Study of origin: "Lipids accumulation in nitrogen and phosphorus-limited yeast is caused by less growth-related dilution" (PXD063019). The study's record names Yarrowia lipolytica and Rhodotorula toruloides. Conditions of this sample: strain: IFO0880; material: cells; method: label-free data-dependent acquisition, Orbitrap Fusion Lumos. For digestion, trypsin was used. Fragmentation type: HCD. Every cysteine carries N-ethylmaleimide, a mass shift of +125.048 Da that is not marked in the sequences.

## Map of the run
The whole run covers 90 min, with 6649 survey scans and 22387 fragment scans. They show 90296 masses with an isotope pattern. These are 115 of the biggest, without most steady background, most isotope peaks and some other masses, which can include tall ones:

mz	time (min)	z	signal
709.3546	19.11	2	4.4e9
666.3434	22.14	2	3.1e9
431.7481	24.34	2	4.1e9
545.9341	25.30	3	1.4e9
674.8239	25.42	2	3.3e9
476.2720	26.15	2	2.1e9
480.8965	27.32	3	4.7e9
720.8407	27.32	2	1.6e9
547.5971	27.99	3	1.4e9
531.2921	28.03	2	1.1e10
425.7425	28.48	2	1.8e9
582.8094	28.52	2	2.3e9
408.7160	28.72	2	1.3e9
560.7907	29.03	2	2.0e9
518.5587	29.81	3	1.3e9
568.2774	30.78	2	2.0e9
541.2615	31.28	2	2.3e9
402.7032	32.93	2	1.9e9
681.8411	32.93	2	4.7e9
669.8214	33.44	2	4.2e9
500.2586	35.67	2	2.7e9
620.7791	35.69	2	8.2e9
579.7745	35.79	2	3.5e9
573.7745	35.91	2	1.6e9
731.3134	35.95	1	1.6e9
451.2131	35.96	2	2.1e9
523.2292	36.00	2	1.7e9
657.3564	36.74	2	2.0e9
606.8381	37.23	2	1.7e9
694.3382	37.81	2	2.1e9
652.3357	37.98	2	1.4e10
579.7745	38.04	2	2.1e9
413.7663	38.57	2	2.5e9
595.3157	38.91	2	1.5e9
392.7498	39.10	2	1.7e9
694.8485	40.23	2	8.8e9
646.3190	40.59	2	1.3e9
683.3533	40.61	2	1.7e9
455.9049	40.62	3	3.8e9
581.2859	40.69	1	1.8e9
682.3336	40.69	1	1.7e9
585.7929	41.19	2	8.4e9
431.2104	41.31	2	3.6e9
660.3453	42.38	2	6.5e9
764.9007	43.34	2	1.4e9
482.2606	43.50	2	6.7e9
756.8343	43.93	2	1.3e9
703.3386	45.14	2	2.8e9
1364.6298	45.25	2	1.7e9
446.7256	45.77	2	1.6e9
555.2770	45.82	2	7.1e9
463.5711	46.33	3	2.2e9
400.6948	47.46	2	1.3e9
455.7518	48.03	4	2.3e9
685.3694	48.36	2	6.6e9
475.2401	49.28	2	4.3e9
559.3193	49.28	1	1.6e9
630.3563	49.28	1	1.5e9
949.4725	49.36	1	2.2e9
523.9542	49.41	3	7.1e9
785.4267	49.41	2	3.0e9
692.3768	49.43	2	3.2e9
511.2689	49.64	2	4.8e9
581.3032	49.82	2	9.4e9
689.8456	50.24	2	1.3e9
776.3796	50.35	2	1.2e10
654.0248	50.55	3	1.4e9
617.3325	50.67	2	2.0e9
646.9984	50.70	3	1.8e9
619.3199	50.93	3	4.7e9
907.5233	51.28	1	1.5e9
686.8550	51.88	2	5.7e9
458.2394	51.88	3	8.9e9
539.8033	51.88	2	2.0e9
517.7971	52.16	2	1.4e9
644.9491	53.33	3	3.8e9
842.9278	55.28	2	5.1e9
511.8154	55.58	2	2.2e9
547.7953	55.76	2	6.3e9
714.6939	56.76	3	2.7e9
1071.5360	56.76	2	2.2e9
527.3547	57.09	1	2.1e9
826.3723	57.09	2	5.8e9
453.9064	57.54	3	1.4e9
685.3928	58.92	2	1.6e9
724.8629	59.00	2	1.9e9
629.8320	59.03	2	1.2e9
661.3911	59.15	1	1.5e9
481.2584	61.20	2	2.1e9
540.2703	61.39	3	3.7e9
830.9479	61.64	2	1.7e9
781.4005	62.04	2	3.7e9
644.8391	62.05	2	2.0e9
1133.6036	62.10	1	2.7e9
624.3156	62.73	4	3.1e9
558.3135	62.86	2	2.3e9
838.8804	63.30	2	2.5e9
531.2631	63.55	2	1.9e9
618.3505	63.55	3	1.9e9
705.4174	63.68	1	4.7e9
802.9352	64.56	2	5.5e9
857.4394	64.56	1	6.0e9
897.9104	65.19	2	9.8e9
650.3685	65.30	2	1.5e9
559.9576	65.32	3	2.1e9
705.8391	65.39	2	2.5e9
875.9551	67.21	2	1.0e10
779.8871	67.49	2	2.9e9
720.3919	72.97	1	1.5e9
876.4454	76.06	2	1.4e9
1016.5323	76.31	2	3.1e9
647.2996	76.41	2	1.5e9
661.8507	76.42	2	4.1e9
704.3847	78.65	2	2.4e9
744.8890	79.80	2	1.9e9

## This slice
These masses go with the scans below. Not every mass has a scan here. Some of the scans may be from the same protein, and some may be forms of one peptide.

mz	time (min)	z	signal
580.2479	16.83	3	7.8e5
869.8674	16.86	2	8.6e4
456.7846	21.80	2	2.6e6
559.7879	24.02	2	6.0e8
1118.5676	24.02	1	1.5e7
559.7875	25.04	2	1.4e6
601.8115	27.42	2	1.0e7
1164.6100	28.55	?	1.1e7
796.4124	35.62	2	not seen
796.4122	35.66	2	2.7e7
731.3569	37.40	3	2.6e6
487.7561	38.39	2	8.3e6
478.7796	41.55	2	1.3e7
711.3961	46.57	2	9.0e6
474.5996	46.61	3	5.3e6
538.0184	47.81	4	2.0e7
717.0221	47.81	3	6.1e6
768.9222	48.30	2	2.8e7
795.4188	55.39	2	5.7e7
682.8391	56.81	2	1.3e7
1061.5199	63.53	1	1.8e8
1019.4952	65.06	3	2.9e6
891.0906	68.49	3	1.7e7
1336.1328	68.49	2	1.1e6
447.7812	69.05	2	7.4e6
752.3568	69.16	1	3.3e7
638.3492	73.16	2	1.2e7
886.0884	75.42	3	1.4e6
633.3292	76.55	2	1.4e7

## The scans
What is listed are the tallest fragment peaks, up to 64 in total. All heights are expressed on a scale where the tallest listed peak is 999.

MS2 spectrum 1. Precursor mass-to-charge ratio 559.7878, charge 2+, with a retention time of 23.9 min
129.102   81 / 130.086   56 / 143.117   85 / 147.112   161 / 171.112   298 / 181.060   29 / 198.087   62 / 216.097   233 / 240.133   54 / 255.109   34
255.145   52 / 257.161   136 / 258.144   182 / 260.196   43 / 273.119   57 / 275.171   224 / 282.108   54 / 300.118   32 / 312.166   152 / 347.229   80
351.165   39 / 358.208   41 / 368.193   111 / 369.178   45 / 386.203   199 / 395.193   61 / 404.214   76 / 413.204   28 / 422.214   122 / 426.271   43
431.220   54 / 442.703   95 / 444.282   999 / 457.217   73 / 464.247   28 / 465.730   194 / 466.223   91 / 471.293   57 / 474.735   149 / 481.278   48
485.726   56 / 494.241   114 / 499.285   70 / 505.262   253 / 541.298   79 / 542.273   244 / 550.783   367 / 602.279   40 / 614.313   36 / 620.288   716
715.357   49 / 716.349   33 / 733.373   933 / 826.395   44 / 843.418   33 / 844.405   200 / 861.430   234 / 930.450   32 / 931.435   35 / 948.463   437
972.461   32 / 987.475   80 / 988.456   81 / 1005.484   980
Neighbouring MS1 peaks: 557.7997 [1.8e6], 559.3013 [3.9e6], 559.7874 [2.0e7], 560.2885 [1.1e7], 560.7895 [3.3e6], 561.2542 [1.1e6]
Matches:
* LGSQLDTEQK: 99%
Source protein: Translation initiation factor RLI1 (Rt10032_c04g2133, A0A511KDU7)
Identified fragments: 129.102: y1-H2O; 130.086: y1-NH3; 143.117: a2; 147.112: y1; 171.112: b2; 198.087: internal SQ-H2O; 216.097: internal SQ; 240.133: b3-H2O; 255.109: internal GSQ-H2O; 257.161: y2-H2O; 258.144: b3; 273.119: internal GSQ; 275.171: y2; 358.208: a4; 368.193: b4-H2O; 369.178: b4-NH3; 386.203: b4; 404.214: y3; 422.214: y7-H2O++; 431.220: y7++; 465.730: y8-H2O++; 466.223: y8-NH3++; 471.293: a5; 474.735: y8++; 481.278: b5-H2O; 494.241: y9-H2O++; 499.285: b5; 505.262: y4; 550.783: precursor-H2O++; 602.279: y5-H2O; 614.313: b6; 620.288: y5; 715.357: b7; 716.349: y6-NH3; 733.373: y6; 826.395: b8-H2O; 843.418: y7-H2O; 844.405: b8; 861.430: y7; 930.450: y8-H2O; 931.435: y8-NH3; 948.463: y8; 972.461: b9; 987.475: y9-H2O; 988.456: y9-NH3; 1005.484: y9

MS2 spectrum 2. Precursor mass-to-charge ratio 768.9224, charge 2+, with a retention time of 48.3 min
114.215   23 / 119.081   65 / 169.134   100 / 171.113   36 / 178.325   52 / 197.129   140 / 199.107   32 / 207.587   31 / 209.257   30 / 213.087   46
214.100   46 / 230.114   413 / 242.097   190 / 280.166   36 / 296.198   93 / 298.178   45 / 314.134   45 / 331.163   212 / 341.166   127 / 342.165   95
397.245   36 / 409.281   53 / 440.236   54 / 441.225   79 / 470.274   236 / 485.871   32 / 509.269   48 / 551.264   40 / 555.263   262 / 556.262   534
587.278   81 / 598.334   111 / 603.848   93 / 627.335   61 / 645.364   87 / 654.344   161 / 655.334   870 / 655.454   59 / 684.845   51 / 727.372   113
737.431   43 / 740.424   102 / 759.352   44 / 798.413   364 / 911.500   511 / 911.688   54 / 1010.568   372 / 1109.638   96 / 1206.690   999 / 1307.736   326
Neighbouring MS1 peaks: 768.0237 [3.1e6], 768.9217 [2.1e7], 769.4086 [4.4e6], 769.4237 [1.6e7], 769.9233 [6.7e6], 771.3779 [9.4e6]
Matches:
* TQTPVVLAEQPPTR: 99%
Source protein: Alternative oxidase (RHTO0S_09e04192g, A0A061B4L4)
Identified fragments: 169.134: internal PV-CO; 171.113: internal TP-CO; 197.129: internal PV; 199.107: internal TP; 213.087: b2-NH3; 230.114: b2; 280.166: internal TPV-H2O; 296.198: internal PVV; 298.178: internal TPV; 314.134: b3-NH3; 331.163: b3; 397.245: internal TPVV; 409.281: internal PVVL; 470.274: y4; 509.269: b5-H2O; 598.334: y5; 603.848: y11++; 645.364: y12-H2O++; 727.372: y6; 798.413: y7; 911.500: y8; 1010.568: y9; 1109.638: y10; 1206.690: y11; 1307.736: y12

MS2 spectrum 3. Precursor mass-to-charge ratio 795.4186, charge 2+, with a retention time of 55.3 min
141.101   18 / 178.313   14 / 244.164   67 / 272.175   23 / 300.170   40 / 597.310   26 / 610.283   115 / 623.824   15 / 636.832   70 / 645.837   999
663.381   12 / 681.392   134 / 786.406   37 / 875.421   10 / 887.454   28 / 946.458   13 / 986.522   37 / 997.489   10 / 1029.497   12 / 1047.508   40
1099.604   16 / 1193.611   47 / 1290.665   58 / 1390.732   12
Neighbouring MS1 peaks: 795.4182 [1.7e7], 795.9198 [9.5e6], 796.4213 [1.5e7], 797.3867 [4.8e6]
Matches:
* LWPPVNSDPPAATPK: 90%
Source protein: FGENESH: predicted gene_12.155 protein (FGENESH: predicted gene_12.155, A0A0K3CKD9)
Identified fragments: 244.164: y2; 272.175: a2; 300.170: b2; 597.310: y12++; 610.283: internal PPVNSD; 636.832: y13-H2O++; 645.837: y13++; 663.381: y7-H2O; 681.392: y7; 786.406: precursor-H2O++; 997.489: y10; 1193.611: y12; 1290.665: y13

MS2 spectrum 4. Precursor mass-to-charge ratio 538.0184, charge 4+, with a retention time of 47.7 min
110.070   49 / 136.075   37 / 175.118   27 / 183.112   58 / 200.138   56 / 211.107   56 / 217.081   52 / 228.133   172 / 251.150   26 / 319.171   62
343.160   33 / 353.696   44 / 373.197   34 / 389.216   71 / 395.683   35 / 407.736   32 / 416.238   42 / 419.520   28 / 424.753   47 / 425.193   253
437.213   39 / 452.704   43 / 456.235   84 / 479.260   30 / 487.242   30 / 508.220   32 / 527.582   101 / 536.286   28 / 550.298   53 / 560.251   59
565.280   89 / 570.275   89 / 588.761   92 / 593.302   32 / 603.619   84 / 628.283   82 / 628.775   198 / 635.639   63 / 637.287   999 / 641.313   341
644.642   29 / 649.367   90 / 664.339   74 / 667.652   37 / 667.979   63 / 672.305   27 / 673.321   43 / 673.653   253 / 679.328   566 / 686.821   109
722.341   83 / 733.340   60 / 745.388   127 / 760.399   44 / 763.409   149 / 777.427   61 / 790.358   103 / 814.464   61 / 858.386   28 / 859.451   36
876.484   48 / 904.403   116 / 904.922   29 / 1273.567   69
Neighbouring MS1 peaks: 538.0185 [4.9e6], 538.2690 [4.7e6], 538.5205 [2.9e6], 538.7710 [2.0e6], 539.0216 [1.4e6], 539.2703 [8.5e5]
Matches:
* INLDLHAVPGSQNGYNHSGR: 99%
Source protein: glucan 1,3-beta-glucosidase (FGENESH: predicted gene_4.41, A0A0K3C9I2)
Identified fragments: 110.070: Imm-H; 136.075: Imm-Y; 175.118: y1; 200.138: a2; 211.107: b2-NH3; 228.133: b2; 251.150: internal LH; 319.171: y3; 343.160: internal NLD; 353.696: b6++; 389.216: b7++; 395.683: y7++; 425.193: y12+++; 437.213: internal DLHA; 452.704: y8++; 456.235: y4; 479.260: internal LDLH; 508.220: y9-NH3++; 527.582: y15+++; 550.298: b11-H2O++; 560.251: y10++; 565.280: y16+++; 570.275: y5; 588.761: y11++; 603.619: y17+++; 628.283: y12-H2O++; 628.775: y12-NH3++; 637.287: y12++; 641.313: y18+++; 679.328: y19+++; 686.821: y13++; 722.341: y14++; 733.340: y6; 760.399: b7-NH3; 777.427: b7; 790.358: y7; 876.484: b8; 904.403: y8; 904.922: y17++; 1273.567: y12

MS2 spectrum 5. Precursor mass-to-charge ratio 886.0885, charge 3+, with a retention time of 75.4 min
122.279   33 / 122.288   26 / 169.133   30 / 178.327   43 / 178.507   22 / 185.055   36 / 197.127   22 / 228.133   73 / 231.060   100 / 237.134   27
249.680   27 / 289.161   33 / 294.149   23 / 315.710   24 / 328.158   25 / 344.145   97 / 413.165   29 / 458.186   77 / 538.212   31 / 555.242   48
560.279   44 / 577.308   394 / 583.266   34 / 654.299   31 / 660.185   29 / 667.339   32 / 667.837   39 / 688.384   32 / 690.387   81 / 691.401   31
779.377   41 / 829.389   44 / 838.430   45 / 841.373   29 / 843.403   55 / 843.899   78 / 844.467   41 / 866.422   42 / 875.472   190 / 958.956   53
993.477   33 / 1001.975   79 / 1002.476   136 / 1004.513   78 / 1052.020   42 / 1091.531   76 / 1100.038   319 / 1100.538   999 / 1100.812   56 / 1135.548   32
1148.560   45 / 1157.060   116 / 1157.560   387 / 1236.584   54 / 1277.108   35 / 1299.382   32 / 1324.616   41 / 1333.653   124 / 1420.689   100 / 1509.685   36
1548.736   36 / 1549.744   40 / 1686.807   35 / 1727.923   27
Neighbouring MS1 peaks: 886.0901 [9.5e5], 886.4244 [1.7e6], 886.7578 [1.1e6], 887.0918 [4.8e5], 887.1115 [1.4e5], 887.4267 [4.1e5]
Matches:
* DDINPVSMVHQSPTMQ[+0.9840]GQLPGFTR: 99%
Source protein: Alternative oxidase (RHTO0S_09e04192g, A0A061B4L4)
Identified fragments: 169.133: internal PV-CO; 197.127: internal PV; 228.133: internal IN; 231.060: b2; 237.134: internal VH; 289.161: y5++; 344.145: b3; 458.186: b4; 538.212: b5-NH3; 555.242: b5; 560.279: y5-NH3; 577.308: y5; 654.299: b6; 667.339: y12++; 667.837: y12++ isotope; 690.387: y6; 843.403: y15++; 843.899: y15++ isotope; 875.472: y8; 993.477: y18-NH3++; 1001.975: y18++; 1002.476: y18++ isotope; 1004.513: y9; 1091.531: y20-NH3++; 1100.038: y20++; 1135.548: y10; 1148.560: y21-NH3++; 1157.060: y21++; 1236.584: b11; 1333.653: y12; 1420.689: y13; 1548.736: y14; 1549.744: y14 isotope

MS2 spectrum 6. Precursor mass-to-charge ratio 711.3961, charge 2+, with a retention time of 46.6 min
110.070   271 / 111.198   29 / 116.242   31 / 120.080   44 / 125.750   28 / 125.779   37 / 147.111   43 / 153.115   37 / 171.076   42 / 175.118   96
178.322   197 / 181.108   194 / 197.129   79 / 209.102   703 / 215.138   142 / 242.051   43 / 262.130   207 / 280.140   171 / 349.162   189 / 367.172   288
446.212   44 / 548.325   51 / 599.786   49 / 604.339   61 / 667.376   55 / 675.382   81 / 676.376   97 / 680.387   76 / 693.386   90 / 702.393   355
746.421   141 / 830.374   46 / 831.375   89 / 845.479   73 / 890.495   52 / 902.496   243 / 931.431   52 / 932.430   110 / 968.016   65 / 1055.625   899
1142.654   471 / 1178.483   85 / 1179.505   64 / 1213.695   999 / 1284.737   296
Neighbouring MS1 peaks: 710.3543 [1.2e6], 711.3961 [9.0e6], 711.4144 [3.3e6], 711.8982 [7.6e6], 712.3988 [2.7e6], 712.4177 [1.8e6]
Matches:
* HAASPLVAAGLTTGR: 99%
Source protein: BY PROTMAP: gi|472582733|gb|EMS20404.1| WD repeat protein YBl104C-like protein [Rhodosporidium toruloides NP11] gi|647401987|emb|CDR48294.1| RHTO0S17e00584g1_1 [Rhodosporidium toruloides] (FGENESH: predicted gene_13.126, A0A0K3CPQ7)
Identified fragments: 110.070: Imm-H; 175.118: y1; 181.108: a2; 197.129: internal LT-H2O; 209.102: b2; 215.138: internal LT; 262.130: b3-H2O; 280.140: b3; 349.162: b4-H2O; 367.172: b4; 446.212: b5-H2O; 604.339: y6; 675.382: y7; 676.376: b7; 702.393: precursor-H2O++; 746.421: y8; 845.479: y9; 1055.625: y11; 1142.654: y12; 1213.695: y13; 1284.737: y14

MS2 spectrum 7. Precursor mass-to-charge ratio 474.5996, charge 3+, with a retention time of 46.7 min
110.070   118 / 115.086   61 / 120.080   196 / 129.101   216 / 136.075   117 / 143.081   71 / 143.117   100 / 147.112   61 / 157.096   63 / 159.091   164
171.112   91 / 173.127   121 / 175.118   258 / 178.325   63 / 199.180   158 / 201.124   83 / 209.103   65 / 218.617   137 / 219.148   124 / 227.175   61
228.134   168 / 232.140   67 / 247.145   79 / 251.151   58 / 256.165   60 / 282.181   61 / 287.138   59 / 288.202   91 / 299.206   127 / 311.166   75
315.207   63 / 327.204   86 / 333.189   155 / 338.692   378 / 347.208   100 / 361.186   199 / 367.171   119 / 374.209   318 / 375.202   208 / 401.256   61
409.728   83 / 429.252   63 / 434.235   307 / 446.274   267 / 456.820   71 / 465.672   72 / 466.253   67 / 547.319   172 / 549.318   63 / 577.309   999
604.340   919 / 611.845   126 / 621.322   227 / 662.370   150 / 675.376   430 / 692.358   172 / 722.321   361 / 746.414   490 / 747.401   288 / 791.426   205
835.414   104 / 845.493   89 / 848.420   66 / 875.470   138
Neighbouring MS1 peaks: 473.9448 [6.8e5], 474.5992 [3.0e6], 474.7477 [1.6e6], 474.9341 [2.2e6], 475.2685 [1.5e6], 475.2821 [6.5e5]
Same neutral mass as scan 6, at another charge and at about the same time. Recurring here: that scan's b2, b4, y1, y6, y7 and y8.
Matches:
* HAASPLVAAGLTTGR: 99%
Source protein: BY PROTMAP: gi|472582733|gb|EMS20404.1| WD repeat protein YBl104C-like protein [Rhodosporidium toruloides NP11] gi|647401987|emb|CDR48294.1| RHTO0S17e00584g1_1 [Rhodosporidium toruloides] (FGENESH: predicted gene_13.126, A0A0K3CPQ7)
Identified fragments: 110.070: Imm-H; 115.086: internal AA-CO; 143.081: internal AA; 143.117: internal VA-CO; 171.112: internal VA; 175.118: y1; 209.103: b2; 232.140: y2; 333.189: y3; 338.692: b7++; 367.171: b4; 374.209: b8++; 409.728: b9++; 434.235: y4; 547.319: y5; 577.309: b6; 604.340: y6; 675.376: y7; 746.414: y8; 875.470: b10

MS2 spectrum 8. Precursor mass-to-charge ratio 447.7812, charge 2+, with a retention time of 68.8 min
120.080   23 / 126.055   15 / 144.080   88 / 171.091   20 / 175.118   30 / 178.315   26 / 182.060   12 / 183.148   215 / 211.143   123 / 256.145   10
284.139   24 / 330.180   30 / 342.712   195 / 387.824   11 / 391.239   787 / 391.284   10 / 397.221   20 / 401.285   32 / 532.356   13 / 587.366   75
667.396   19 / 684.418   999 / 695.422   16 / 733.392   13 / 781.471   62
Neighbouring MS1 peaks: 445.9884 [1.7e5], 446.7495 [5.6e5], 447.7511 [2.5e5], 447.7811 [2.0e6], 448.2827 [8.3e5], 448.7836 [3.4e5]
Matches:
* LPPWLIR: 75%
* LPPWILR: 10%
The I/L forms fit the peaks equally well.
Source protein: RHTO0S02e13102g1_1 (RHTO0S_02e13102g, A0A061AIA6)
Identified fragments, taking the likeliest candidate: 175.118: y1; 183.148: a2; 211.143: b2; 256.145: internal PW-CO; 284.139: internal PW; 342.712: y5++; 391.239: y6++; 397.221: internal PWL; 401.285: y3; 587.366: y4; 667.396: y5-NH3; 684.418: y5; 781.471: y6

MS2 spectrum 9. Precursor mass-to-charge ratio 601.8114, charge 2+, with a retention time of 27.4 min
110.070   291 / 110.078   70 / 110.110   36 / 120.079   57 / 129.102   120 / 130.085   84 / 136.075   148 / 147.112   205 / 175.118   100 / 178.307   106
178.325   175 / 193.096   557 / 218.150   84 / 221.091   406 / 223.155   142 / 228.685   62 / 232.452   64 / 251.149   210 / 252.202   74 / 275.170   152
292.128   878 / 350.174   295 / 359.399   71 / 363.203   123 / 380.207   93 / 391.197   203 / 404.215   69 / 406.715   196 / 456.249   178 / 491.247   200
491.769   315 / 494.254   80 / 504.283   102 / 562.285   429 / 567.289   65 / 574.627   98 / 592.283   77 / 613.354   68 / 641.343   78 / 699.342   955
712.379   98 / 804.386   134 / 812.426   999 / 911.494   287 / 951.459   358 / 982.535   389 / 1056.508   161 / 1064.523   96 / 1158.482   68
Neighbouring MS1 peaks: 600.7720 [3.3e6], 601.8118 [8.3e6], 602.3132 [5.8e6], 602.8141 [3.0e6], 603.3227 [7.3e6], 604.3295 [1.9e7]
Matches:
* GYAVLHASEGAK: 99%
Source protein: Right handed beta helix domain-containing protein (FGENESH: predicted gene_5.488, A0A0K3CET1)
Identified fragments: 110.070: Imm-H; 129.102: y1-H2O; 130.085: y1-NH3; 136.075: Imm-Y; 147.112: y1; 193.096: a2; 218.150: y2; 221.091: b2; 223.155: internal LH-CO; 251.149: internal LH; 275.170: y3; 292.128: b3; 350.174: y7++; 363.203: a4; 391.197: b4; 404.215: y4; 406.715: y8++; 456.249: y9++; 491.247: y5; 491.769: y10++; 504.283: b5; 562.285: y6; 641.343: b6; 699.342: y7; 712.379: b7; 812.426: y8; 911.494: y9; 982.535: y10; 1056.508: b11

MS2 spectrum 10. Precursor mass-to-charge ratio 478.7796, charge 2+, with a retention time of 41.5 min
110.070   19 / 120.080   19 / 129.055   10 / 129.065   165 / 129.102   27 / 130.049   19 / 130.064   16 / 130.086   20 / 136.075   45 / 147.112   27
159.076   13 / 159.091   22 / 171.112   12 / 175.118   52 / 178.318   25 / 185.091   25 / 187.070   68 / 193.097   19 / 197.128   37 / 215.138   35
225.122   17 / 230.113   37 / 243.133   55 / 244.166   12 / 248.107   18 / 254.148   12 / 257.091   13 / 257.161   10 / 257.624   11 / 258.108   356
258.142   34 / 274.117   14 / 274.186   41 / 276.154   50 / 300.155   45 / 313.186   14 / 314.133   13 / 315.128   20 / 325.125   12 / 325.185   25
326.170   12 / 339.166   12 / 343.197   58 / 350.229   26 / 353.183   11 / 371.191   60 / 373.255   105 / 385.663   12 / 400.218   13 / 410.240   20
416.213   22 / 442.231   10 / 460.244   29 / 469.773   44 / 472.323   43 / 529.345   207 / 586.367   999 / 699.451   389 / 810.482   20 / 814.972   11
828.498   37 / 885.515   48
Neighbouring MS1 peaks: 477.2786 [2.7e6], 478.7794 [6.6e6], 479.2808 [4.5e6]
Matches:
* AGELGGVVVR: 99%
Source protein: Right handed beta helix domain-containing protein (FGENESH: predicted gene_5.488, A0A0K3CET1)
Identified fragments: 129.065: b2; 159.076: internal GE-CO; 171.112: internal LG; 175.118: y1; 187.070: internal GE; 215.138: internal EL-CO; 225.122: internal EL-H2O; 230.113: a3; 243.133: internal EL; 257.161: y2-NH3; 258.108: b3; 274.186: y2; 300.155: internal GEL; 313.186: internal GGVV; 343.197: a4; 350.229: y7++; 353.183: b4-H2O; 371.191: b4; 373.255: y3; 469.773: precursor-H2O++; 472.323: y4; 529.345: y5; 586.367: y6; 699.451: y7; 810.482: y8-H2O; 828.498: y8; 885.515: y9

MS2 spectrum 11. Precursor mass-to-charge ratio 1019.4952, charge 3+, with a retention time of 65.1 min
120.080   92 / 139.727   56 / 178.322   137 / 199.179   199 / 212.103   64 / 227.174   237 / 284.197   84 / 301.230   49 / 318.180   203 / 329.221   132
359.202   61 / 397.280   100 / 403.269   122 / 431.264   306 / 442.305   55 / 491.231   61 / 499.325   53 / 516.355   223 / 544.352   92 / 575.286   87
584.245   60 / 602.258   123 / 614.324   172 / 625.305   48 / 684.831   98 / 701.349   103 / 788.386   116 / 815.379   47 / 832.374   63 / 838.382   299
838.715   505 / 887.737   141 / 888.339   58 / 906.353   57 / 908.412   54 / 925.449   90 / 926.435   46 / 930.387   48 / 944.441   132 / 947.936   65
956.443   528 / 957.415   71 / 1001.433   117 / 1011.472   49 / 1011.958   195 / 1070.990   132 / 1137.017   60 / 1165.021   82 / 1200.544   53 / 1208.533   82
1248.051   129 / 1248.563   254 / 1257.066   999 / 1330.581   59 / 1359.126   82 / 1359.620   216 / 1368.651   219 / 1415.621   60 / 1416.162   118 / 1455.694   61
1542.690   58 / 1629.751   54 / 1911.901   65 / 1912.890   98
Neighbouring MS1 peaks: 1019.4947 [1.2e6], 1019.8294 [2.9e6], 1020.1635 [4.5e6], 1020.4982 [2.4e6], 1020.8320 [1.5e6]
Matches:
* ILLGFPSGMTQPNASSSPASSTHSSPGTSPR: 99%
Source protein: BY PROTMAP: gi|472582733|gb|EMS20404.1| WD repeat protein YBl104C-like protein [Rhodosporidium toruloides NP11] gi|647401987|emb|CDR48294.1| RHTO0S17e00584g1_1 [Rhodosporidium toruloides] (FGENESH: predicted gene_13.126, A0A0K3CPQ7)
Identified fragments: 120.080: Imm-F; 199.179: a2; 212.103: internal PN; 227.174: b2; 284.197: internal LLG; 318.180: internal LGF; 359.202: y3; 397.280: b4; 431.264: internal LLGF; 516.355: a5; 544.352: b5; 602.258: internal PSGMTQ; 614.324: y6; 684.831: y14++; 701.349: y7; 788.386: y8; 815.379: y17++; 908.412: y9-NH3; 925.449: y9; 947.936: y20-NH3++; 956.443: y20++; 1011.472: y21-H2O++; 1011.958: y21-NH3++; 1070.990: y22++; 1165.021: y24++; 1200.544: y12; 1208.533: y25++; 1248.051: y26-H2O++; 1248.563: y26-NH3++; 1257.066: y26++; 1330.581: y27++; 1359.126: y28++; 1359.620: y28++ isotope; 1368.651: y14; 1455.694: y15; 1542.690: y16; 1629.751: y17; 1911.901: y20; 1912.890: y20 isotope

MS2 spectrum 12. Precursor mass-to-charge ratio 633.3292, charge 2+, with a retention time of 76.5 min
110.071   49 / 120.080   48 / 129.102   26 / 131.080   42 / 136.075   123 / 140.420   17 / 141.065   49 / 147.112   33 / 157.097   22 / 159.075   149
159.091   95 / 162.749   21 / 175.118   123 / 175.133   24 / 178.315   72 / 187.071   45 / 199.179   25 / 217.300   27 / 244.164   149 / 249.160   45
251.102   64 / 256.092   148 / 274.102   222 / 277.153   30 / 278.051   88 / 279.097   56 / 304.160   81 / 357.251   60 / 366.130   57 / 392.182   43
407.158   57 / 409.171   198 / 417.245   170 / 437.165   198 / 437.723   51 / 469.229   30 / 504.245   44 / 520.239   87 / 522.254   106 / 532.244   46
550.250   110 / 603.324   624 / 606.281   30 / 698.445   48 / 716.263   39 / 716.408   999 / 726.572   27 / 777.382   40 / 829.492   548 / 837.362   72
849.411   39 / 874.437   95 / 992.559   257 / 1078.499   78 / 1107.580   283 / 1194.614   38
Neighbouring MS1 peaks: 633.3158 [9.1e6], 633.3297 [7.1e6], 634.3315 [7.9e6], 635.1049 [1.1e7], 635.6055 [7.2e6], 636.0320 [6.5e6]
Matches:
* ASDYILWLER: 99%
Source protein: RHTO0S08e02762g1_1 (RHTO0S_08e02762g, A0A061B272)
Identified fragments: 131.080: a2; 136.075: Imm-Y; 141.065: b2-H2O; 159.075: b2; 159.091: Imm-W; 175.118: y1; 249.160: internal YI-CO; 251.102: internal DY-CO; 256.092: b3-H2O; 274.102: b3; 277.153: internal YI; 279.097: internal DY; 304.160: y2; 366.130: internal SDY; 392.182: internal DYI; 409.171: a4; 417.245: y3; 437.165: b4; 522.254: a5; 532.244: b5-H2O; 550.250: b5; 603.324: y4; 716.408: y5; 829.492: y6; 849.411: b7; 992.559: y7; 1107.580: y8; 1194.614: y9

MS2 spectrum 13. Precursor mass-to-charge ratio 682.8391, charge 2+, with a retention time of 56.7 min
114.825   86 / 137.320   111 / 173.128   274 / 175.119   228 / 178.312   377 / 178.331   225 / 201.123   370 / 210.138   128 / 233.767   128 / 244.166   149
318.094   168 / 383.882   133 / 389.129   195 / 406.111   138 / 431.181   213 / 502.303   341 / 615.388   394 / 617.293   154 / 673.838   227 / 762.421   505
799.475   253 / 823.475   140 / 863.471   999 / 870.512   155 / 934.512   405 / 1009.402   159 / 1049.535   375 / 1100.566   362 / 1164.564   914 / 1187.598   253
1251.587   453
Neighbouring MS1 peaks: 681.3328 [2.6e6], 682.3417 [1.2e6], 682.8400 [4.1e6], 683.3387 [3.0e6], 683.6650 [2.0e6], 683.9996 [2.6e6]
Matches:
* LSDDATM[+15.9949]LDLVR: 99%
Source protein: Alternative oxidase (RHTO0S_09e04192g, A0A061B4L4)
Identified fragments: 173.128: a2; 175.119: y1; 201.123: b2; 318.094: internal SDD; 431.181: b4; 502.303: y4; 615.388: y5; 617.293: y11-H2O++; 673.838: precursor-H2O++; 762.421: y6; 799.475: y7-CH4SO; 863.471: y7; 870.512: y8-CH4SO; 934.512: y8; 1049.535: y9; 1100.566: y10-CH4SO; 1164.564: y10; 1187.598: y11-CH4SO; 1251.587: y11

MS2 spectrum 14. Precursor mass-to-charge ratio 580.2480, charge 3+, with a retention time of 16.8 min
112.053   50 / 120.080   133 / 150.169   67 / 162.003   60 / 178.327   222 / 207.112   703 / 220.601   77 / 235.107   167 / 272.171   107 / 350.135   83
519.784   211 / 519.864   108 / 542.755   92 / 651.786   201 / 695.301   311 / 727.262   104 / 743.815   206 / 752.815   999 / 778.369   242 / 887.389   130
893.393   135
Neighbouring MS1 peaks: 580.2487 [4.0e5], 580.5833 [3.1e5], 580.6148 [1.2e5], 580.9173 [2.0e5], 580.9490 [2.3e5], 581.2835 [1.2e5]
Matches:
* SFDSSANHDPSSSSASR: 90%
Source protein: BY PROTMAP: gi|472582733|gb|EMS20404.1| WD repeat protein YBl104C-like protein [Rhodosporidium toruloides NP11] gi|647401987|emb|CDR48294.1| RHTO0S17e00584g1_1 [Rhodosporidium toruloides] (FGENESH: predicted gene_13.126, A0A0K3CPQ7)
Identified fragments: 120.080: Imm-F; 207.112: a2; 235.107: b2; 350.135: b3; 651.786: y13++; 695.301: y14++; 743.815: y15-H2O++; 752.815: y15++; 778.369: y8; 893.393: y9

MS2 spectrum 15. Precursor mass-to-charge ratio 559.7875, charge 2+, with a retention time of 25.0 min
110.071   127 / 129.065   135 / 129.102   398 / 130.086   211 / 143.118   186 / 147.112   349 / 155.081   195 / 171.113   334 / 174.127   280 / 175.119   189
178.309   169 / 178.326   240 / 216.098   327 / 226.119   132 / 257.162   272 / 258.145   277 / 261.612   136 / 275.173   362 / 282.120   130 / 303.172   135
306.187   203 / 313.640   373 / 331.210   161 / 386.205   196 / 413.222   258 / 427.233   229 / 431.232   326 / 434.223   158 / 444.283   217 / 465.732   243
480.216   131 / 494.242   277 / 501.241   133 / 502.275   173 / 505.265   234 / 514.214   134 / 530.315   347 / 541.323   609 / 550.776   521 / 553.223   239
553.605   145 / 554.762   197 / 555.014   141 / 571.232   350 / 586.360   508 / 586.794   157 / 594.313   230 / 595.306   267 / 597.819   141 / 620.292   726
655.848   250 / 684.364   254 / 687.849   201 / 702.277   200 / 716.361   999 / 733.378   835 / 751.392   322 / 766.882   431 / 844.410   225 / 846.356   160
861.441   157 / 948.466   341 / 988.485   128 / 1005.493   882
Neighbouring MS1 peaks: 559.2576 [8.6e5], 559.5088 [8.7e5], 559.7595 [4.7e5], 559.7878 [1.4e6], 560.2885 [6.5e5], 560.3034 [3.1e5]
Same precursor as scan 1. The peaks in common include scan 1's y1, y2, y4, y5, y6, y7, y8 and y9.
Matches:
* LGSQLDTEQK: 99%
Source protein: Translation initiation factor RLI1 (Rt10032_c04g2133, A0A511KDU7)
Identified fragments: 129.102: y1-H2O; 130.086: y1-NH3; 143.118: a2; 147.112: y1; 171.113: b2; 257.162: y2-H2O; 258.145: b3; 275.173: y2; 386.205: b4; 465.732: y8-H2O++; 494.242: y9-H2O++; 505.265: y4; 620.292: y5; 716.361: y6-NH3; 733.378: y6; 844.410: b8; 861.441: y7; 948.466: y8; 1005.493: y9

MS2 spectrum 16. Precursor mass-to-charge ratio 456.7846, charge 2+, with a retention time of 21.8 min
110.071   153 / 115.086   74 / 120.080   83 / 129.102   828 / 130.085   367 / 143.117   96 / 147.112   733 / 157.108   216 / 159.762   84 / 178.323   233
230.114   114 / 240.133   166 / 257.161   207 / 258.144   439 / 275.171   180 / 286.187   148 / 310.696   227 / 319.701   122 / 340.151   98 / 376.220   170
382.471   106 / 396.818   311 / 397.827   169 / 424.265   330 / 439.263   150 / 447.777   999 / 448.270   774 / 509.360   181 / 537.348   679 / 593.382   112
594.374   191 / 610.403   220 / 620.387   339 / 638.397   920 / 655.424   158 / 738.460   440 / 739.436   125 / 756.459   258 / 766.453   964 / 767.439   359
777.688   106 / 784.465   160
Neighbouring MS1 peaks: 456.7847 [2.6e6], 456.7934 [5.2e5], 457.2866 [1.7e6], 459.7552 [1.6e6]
Matches:
* RPGLLTQK: 99%
Source protein: Nucleus protein (AAT19DRAFT_16226, A0A2T0A645)
Identified fragments: 129.102: y1-H2O; 130.085: y1-NH3; 147.112: y1; 230.114: internal TQ; 257.161: y2-H2O; 258.144: y2-NH3; 275.171: y2; 310.696: b6-H2O++; 319.701: b6++; 376.220: y3; 424.265: b4; 447.777: precursor-H2O++; 448.270: precursor-NH3++; 537.348: b5; 610.403: a6; 620.387: b6-H2O; 638.397: b6; 738.460: a7; 739.436: y7-NH3; 756.459: y7; 766.453: b7

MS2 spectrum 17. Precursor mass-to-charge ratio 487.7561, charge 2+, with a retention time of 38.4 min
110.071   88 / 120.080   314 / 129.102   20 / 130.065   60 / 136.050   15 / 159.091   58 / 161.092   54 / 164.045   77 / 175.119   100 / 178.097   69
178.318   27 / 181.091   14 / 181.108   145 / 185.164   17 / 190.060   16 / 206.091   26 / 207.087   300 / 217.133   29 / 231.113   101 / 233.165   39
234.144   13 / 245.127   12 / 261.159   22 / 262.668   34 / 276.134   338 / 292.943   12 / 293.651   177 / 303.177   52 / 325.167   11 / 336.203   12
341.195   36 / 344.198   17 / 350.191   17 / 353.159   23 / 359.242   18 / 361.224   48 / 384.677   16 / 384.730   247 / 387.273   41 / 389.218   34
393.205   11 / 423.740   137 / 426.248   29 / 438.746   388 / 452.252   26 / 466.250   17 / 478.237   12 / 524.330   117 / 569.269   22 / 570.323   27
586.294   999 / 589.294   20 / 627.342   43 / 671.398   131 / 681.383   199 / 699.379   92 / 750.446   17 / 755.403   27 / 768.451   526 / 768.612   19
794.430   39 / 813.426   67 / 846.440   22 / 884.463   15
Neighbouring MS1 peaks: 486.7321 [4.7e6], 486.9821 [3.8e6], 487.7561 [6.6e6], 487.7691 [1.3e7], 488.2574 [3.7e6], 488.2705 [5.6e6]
Matches:
* GAFLPGEQR: 85%
Source protein: BY PROTMAP: gi|472582733|gb|EMS20404.1| WD repeat protein YBl104C-like protein [Rhodosporidium toruloides NP11] gi|647401987|emb|CDR48294.1| RHTO0S17e00584g1_1 [Rhodosporidium toruloides] (FGENESH: predicted gene_13.126, A0A0K3CPQ7)
Identified fragments: 120.080: Imm-F; 175.119: y1; 245.127: y4++; 276.134: b3; 293.651: y5++; 303.177: y2; 350.191: y6++; 361.224: a4; 389.218: b4; 569.269: y5-NH3; 586.294: y5; 699.379: y6; 846.440: y7

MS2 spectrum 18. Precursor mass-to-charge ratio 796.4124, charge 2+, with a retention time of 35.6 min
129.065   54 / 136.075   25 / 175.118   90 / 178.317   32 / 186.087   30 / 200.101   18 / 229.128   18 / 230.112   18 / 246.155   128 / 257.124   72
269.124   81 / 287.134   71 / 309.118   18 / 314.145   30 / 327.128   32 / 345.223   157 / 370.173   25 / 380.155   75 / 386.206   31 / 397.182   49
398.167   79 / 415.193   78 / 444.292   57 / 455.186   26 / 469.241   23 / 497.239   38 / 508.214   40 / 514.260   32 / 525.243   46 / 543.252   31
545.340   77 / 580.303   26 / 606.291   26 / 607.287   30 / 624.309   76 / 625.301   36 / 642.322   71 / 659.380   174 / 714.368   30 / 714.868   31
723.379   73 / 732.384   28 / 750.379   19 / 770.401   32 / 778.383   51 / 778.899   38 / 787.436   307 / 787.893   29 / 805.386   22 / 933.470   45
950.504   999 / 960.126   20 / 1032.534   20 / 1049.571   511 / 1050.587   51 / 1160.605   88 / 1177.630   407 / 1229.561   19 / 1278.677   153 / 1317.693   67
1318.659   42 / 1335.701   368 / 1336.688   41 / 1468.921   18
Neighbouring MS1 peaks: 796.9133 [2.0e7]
Matches:
* GAQGTQVYQNTVVAR: 99%
Source protein: Right handed beta helix domain-containing protein (FGENESH: predicted gene_5.488, A0A0K3CET1)
Identified fragments: 129.065: b2; 136.075: Imm-Y; 175.118: y1; 186.087: internal QG; 200.101: internal AQ; 229.128: a3; 230.112: internal TQ; 246.155: y2; 257.124: b3; 269.124: internal QGT-H2O; 287.134: internal QGT; 314.145: b4; 345.223: y3; 397.182: b5-H2O; 398.167: b5-NH3; 415.193: b5; 444.292: y4; 525.243: b6-H2O; 543.252: b6; 545.340: y5; 624.309: b7-H2O; 642.322: b7; 659.380: y6; 723.379: y13-H2O++; 732.384: y13++; 787.436: y7; 787.893: precursor-NH3++; 805.386: b8; 933.470: y8-NH3; 950.504: y8; 1032.534: y9-NH3; 1049.571: y9; 1160.605: y10-NH3; 1177.630: y10; 1278.677: y11; 1317.693: y12-H2O; 1318.659: y12-NH3; 1335.701: y12

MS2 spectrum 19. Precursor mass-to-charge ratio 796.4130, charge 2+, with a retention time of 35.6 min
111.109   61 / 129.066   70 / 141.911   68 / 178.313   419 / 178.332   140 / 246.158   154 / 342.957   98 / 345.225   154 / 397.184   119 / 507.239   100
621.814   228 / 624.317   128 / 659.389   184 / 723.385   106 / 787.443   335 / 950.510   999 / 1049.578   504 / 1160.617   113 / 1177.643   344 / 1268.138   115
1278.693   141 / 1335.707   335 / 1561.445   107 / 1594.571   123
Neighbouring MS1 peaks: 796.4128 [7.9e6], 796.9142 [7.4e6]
Same precursor as scan 18 and at about the same time. The peaks in common include that scan's y3, y6, y7, y8, y9, y10, y11 and y12.
Matches:
* GAQGTQVYQNTVVAR: 99%
Source protein: Right handed beta helix domain-containing protein (FGENESH: predicted gene_5.488, A0A0K3CET1)
Identified fragments: 129.066: b2; 246.158: y2; 345.225: y3; 397.184: b5-H2O; 624.317: b7-H2O; 659.389: y6; 723.385: y13-H2O++; 787.443: y7; 950.510: y8; 1049.578: y9; 1160.617: y10-NH3; 1177.643: y10; 1278.693: y11; 1335.707: y12

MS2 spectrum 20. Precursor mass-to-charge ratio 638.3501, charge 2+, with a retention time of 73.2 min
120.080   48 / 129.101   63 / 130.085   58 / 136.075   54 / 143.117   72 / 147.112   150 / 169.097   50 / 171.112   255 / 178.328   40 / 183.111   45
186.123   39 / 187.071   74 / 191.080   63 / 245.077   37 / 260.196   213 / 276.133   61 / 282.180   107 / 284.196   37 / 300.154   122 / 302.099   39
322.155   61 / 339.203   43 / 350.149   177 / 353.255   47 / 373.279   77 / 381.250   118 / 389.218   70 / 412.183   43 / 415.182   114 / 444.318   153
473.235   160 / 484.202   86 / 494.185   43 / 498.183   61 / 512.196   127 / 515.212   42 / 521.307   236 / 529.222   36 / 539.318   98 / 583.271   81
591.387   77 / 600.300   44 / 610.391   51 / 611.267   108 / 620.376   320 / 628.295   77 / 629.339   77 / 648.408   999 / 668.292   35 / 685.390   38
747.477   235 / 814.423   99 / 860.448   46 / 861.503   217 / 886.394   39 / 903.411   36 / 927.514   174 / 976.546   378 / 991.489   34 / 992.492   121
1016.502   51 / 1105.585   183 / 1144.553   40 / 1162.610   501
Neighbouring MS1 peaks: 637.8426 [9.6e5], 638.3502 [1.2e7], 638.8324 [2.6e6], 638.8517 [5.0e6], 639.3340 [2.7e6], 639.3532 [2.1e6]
Matches:
* LGEDNVGFALLK: 99%
Source protein: BY PROTMAP: gi|472582342|gb|EMS20034.1| R3H domain containing protein [Rhodosporidium toruloides NP11] gi|647400247|emb|CDR45534.1| RHTO0S11e01728g1_1 [Rhodosporidium toruloides] (FGENESH: predicted gene_3.61, A0A0K3C7Q6)
Identified fragments: 120.080: Imm-F; 129.101: y1-H2O; 130.085: y1-NH3; 143.117: a2; 147.112: y1; 171.112: b2; 187.071: internal GE; 245.077: internal ED; 260.196: y2; 276.133: internal GFA; 300.154: b3; 302.099: internal GED; 373.279: y3; 389.218: internal GFAL; 415.182: b4; 444.318: y4; 512.196: b5-NH3; 529.222: b5; 591.387: y5; 600.300: a6; 611.267: b6-NH3; 628.295: b6; 629.339: precursor-H2O++; 648.408: y6; 668.292: b7-NH3; 747.477: y7; 861.503: y8; 886.394: b9-NH3; 903.411: b9; 976.546: y9; 1016.502: b10; 1105.585: y10; 1162.610: y11

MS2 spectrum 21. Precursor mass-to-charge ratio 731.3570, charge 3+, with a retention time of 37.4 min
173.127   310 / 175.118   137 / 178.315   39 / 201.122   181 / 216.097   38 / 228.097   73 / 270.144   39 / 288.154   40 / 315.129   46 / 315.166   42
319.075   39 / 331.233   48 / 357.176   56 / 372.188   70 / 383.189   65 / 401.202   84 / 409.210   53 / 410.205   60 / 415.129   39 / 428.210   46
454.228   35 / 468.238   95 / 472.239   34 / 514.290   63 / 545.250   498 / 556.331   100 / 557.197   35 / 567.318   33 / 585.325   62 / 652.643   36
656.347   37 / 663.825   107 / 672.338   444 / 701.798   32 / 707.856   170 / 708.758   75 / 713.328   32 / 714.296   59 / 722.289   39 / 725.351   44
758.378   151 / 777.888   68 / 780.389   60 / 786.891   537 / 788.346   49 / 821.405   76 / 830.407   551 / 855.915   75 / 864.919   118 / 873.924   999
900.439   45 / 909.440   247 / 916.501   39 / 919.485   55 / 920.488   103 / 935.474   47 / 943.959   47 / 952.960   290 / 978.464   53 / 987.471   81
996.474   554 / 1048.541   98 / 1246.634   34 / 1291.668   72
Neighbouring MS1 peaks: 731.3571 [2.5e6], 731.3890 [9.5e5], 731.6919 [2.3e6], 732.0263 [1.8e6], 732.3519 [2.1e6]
Matches:
* SLSSASSGTAPPVDYTDRQPR: 99%
Source protein: Uncharacterized protein (AAT19DRAFT_8806, A0A2T0AIA4)
Identified fragments: 173.127: a2; 175.118: y1; 201.122: b2; 270.144: b3-H2O; 288.154: b3; 357.176: b4-H2O; 409.210: internal PPVD; 428.210: b5-H2O; 468.238: y7++; 556.331: y4; 663.825: y11-NH3++; 672.338: y11++; 707.856: y12++; 725.351: precursor-H2O+++; 758.378: y13++; 777.888: y14-H2O++; 786.891: y14++; 821.405: y15-H2O++; 830.407: y15++; 864.919: y16-H2O++; 873.924: y16++; 900.439: y17-H2O++; 909.440: y17++; 935.474: y7; 943.959: y18-H2O++; 952.960: y18++; 987.471: y19-H2O++; 996.474: y19++

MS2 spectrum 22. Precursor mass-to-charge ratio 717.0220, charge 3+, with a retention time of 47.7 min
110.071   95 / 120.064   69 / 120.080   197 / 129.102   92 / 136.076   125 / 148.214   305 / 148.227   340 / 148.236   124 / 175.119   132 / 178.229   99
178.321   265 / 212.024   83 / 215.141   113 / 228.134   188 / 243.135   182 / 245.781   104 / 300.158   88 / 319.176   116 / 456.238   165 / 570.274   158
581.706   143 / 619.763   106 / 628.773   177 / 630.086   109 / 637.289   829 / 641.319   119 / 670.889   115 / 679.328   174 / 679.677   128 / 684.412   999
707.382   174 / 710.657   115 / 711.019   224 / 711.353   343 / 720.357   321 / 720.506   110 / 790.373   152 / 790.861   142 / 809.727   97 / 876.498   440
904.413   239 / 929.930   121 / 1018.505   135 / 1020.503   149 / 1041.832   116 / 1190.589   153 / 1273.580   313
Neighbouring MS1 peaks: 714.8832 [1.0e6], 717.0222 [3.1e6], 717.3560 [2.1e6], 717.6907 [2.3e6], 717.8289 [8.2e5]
Same neutral mass as scan 4, at another charge and at about the same time. Shared peaks include scan 4's y3, y5, y7, y8, y12, y12++, y18+++ and y19+++.
Matches:
* INLDLHAVPGSQNGYNHSGR: 99%
Source protein: glucan 1,3-beta-glucosidase (FGENESH: predicted gene_4.41, A0A0K3C9I2)
Identified fragments: 110.071: Imm-H; 136.076: Imm-Y; 175.119: y1; 228.134: b2; 319.176: y3; 456.238: b4; 570.274: y5; 628.773: y12-NH3++; 637.289: y12++; 641.319: y18+++; 679.328: y19+++; 711.019: precursor-H2O+++; 711.353: precursor-NH3+++; 790.373: y7; 790.861: y15++; 876.498: b8; 904.413: y8; 1018.505: y19++; 1273.580: y12

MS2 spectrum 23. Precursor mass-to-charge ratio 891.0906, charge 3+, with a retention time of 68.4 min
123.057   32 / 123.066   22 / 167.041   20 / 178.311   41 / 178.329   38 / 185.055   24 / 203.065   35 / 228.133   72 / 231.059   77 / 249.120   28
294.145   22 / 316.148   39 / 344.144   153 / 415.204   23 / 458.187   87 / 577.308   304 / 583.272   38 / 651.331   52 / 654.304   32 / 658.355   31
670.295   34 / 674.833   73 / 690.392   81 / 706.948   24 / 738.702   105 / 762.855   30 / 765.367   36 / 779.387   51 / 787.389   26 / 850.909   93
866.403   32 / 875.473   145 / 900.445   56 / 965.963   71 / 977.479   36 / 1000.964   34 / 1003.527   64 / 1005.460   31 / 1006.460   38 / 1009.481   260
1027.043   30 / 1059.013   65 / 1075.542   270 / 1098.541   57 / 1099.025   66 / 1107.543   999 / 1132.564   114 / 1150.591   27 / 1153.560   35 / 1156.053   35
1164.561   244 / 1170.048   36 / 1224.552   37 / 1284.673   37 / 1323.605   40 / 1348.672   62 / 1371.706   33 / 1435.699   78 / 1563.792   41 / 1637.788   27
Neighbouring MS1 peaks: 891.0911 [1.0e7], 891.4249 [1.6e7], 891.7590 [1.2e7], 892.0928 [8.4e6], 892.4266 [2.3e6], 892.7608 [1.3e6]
Against scan 5, the neutral mass is about 15.01 Da heavier. Recurring here: that scan's b2, b3, b4, b6, y5, y6 and y8. Shifted by that mass, divided by the ion's charge: scan 5's y12 to 1348.672, y12++ to 674.833, y13 to 1435.699, y15++ to 850.909, y18++ to 1009.481.
Matches:
* DDINPVSMVHQSPTM[+15.9949]QGQLPGFTR: 99%
Source protein: Alternative oxidase (RHTO0S_09e04192g, A0A061B4L4)
Identified fragments: 203.065: a2; 228.133: internal IN; 231.059: b2; 316.148: a3; 344.144: b3; 415.204: internal PVSM; 458.187: b4; 577.308: y5; 651.331: internal PVSMVH; 654.304: b6; 674.833: y12++; 690.392: y6; 850.909: y15++; 875.473: y8; 900.445: y16++; 965.963: y17++; 977.479: y18-CH4SO++; 1000.964: y18-NH3++; 1003.527: y9; 1009.481: y18++; 1059.013: y19++; 1075.542: y20-CH4SO++; 1098.541: y20-H2O++; 1099.025: y20-NH3++; 1107.543: y20++; 1132.564: y10-H2O; 1156.053: y21-NH3++; 1164.561: y21++; 1284.673: y12-CH4SO; 1323.605: b12; 1348.672: y12; 1371.706: y13-CH4SO; 1435.699: y13

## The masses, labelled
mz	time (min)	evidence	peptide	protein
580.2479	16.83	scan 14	SFDSSANHDPSSSSASR	BY PROTMAP: gi|472582733|gb|EMS20404.1| WD repeat protein YBl104C-like protein [Rhodosporidium toruloides NP11] gi|647401987|emb|CDR48294.1| RHTO0S17e00584g1_1 [Rhodosporidium toruloides] (A0A0K3CPQ7)
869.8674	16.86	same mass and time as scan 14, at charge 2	SFDSSANHDPSSSSASR	BY PROTMAP: gi|472582733|gb|EMS20404.1| WD repeat protein YBl104C-like protein [Rhodosporidium toruloides NP11] gi|647401987|emb|CDR48294.1| RHTO0S17e00584g1_1 [Rhodosporidium toruloides] (A0A0K3CPQ7)
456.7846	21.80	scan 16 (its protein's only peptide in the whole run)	RPGLLTQK	Nucleus protein (A0A2T0A645) (rests on one peptide)
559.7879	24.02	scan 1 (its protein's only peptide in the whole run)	LGSQLDTEQK	Translation initiation factor RLI1 (A0A511KDU7) (rests on one peptide)
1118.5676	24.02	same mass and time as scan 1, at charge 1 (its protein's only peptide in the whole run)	LGSQLDTEQK	Translation initiation factor RLI1 (A0A511KDU7) (rests on one peptide)
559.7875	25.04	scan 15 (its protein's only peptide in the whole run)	LGSQLDTEQK	Translation initiation factor RLI1 (A0A511KDU7) (rests on one peptide)
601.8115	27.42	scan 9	GYAVLHASEGAK	Right handed beta helix domain-containing protein (A0A0K3CET1)
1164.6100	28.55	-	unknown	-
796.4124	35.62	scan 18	GAQGTQVYQNTVVAR	Right handed beta helix domain-containing protein (A0A0K3CET1)
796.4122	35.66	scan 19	GAQGTQVYQNTVVAR	Right handed beta helix domain-containing protein (A0A0K3CET1)
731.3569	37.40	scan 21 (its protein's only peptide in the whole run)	SLSSASSGTAPPVDYTDRQPR	Uncharacterized protein (A0A2T0AIA4) (rests on one peptide)
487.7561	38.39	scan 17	GAFLPGEQR	BY PROTMAP: gi|472582733|gb|EMS20404.1| WD repeat protein YBl104C-like protein [Rhodosporidium toruloides NP11] gi|647401987|emb|CDR48294.1| RHTO0S17e00584g1_1 [Rhodosporidium toruloides] (A0A0K3CPQ7)
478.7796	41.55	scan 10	AGELGGVVVR	Right handed beta helix domain-containing protein (A0A0K3CET1)
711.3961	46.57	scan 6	HAASPLVAAGLTTGR	BY PROTMAP: gi|472582733|gb|EMS20404.1| WD repeat protein YBl104C-like protein [Rhodosporidium toruloides NP11] gi|647401987|emb|CDR48294.1| RHTO0S17e00584g1_1 [Rhodosporidium toruloides] (A0A0K3CPQ7)
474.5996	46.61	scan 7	HAASPLVAAGLTTGR	BY PROTMAP: gi|472582733|gb|EMS20404.1| WD repeat protein YBl104C-like protein [Rhodosporidium toruloides NP11] gi|647401987|emb|CDR48294.1| RHTO0S17e00584g1_1 [Rhodosporidium toruloides] (A0A0K3CPQ7)
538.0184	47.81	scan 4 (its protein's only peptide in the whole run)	INLDLHAVPGSQNGYNHSGR	glucan 1,3-beta-glucosidase (A0A0K3C9I2) (rests on one peptide)
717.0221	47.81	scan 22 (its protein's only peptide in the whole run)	INLDLHAVPGSQNGYNHSGR	glucan 1,3-beta-glucosidase (A0A0K3C9I2) (rests on one peptide)
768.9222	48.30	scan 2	TQTPVVLAEQPPTR	Alternative oxidase (A0A061B4L4)
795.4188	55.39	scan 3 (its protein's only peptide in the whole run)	LWPPVNSDPPAATPK	FGENESH: predicted gene_12.155 protein (A0A0K3CKD9) (rests on one peptide)
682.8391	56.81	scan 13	LSDDATM[+15.9949]LDLVR	Alternative oxidase (A0A061B4L4)
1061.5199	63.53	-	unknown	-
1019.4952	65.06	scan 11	ILLGFPSGMTQPNASSSPASSTHSSPGTSPR	BY PROTMAP: gi|472582733|gb|EMS20404.1| WD repeat protein YBl104C-like protein [Rhodosporidium toruloides NP11] gi|647401987|emb|CDR48294.1| RHTO0S17e00584g1_1 [Rhodosporidium toruloides] (A0A0K3CPQ7)
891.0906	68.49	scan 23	DDINPVSMVHQSPTM[+15.9949]QGQLPGFTR	Alternative oxidase (A0A061B4L4)
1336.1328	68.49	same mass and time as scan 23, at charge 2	DDINPVSMVHQSPTM[+15.9949]QGQLPGFTR	Alternative oxidase (A0A061B4L4)
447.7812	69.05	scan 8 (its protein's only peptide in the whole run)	LPPWLIR (I or L uncertain)	RHTO0S02e13102g1_1 (A0A061AIA6) (rests on one peptide)
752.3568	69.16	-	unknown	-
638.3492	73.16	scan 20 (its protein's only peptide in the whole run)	LGEDNVGFALLK	BY PROTMAP: gi|472582342|gb|EMS20034.1| R3H domain containing protein [Rhodosporidium toruloides NP11] gi|647400247|emb|CDR45534.1| RHTO0S11e01728g1_1 [Rhodosporidium toruloides] (A0A0K3C7Q6) (rests on one peptide)
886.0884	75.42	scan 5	DDINPVSMVHQSPTMQ[+0.9840]GQLPGFTR	Alternative oxidase (A0A061B4L4)
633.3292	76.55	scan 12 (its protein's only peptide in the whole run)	ASDYILWLER	RHTO0S08e02762g1_1 (A0A061B272) (rests on one peptide)

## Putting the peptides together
- Scans 2, 5, 13 and 23: 3 peptides of Alternative oxidase (RHTO0S_09e04192g, A0A061B4L4). These scans cover residues 43-56, 313-324 and 346-369 of its 396 residues.
- Scans 6, 7, 11, 14 and 17: 4 peptides of BY PROTMAP: gi|472582733|gb|EMS20404.1| WD repeat protein YBl104C-like protein [Rhodosporidium toruloides NP11] gi|647401987|emb|CDR48294.1| RHTO0S17e00584g1_1 [Rhodosporidium toruloides] (FGENESH: predicted gene_13.126, A0A0K3CPQ7). These scans cover residues 68-82, 146-162, 636-666 and 999-1007 of its 1091 residues.
- Scans 9, 10, 18 and 19: 3 peptides of Right handed beta helix domain-containing protein (FGENESH: predicted gene_5.488, A0A0K3CET1). These scans cover residues 169-180, 258-272 and 292-301 of its 552 residues.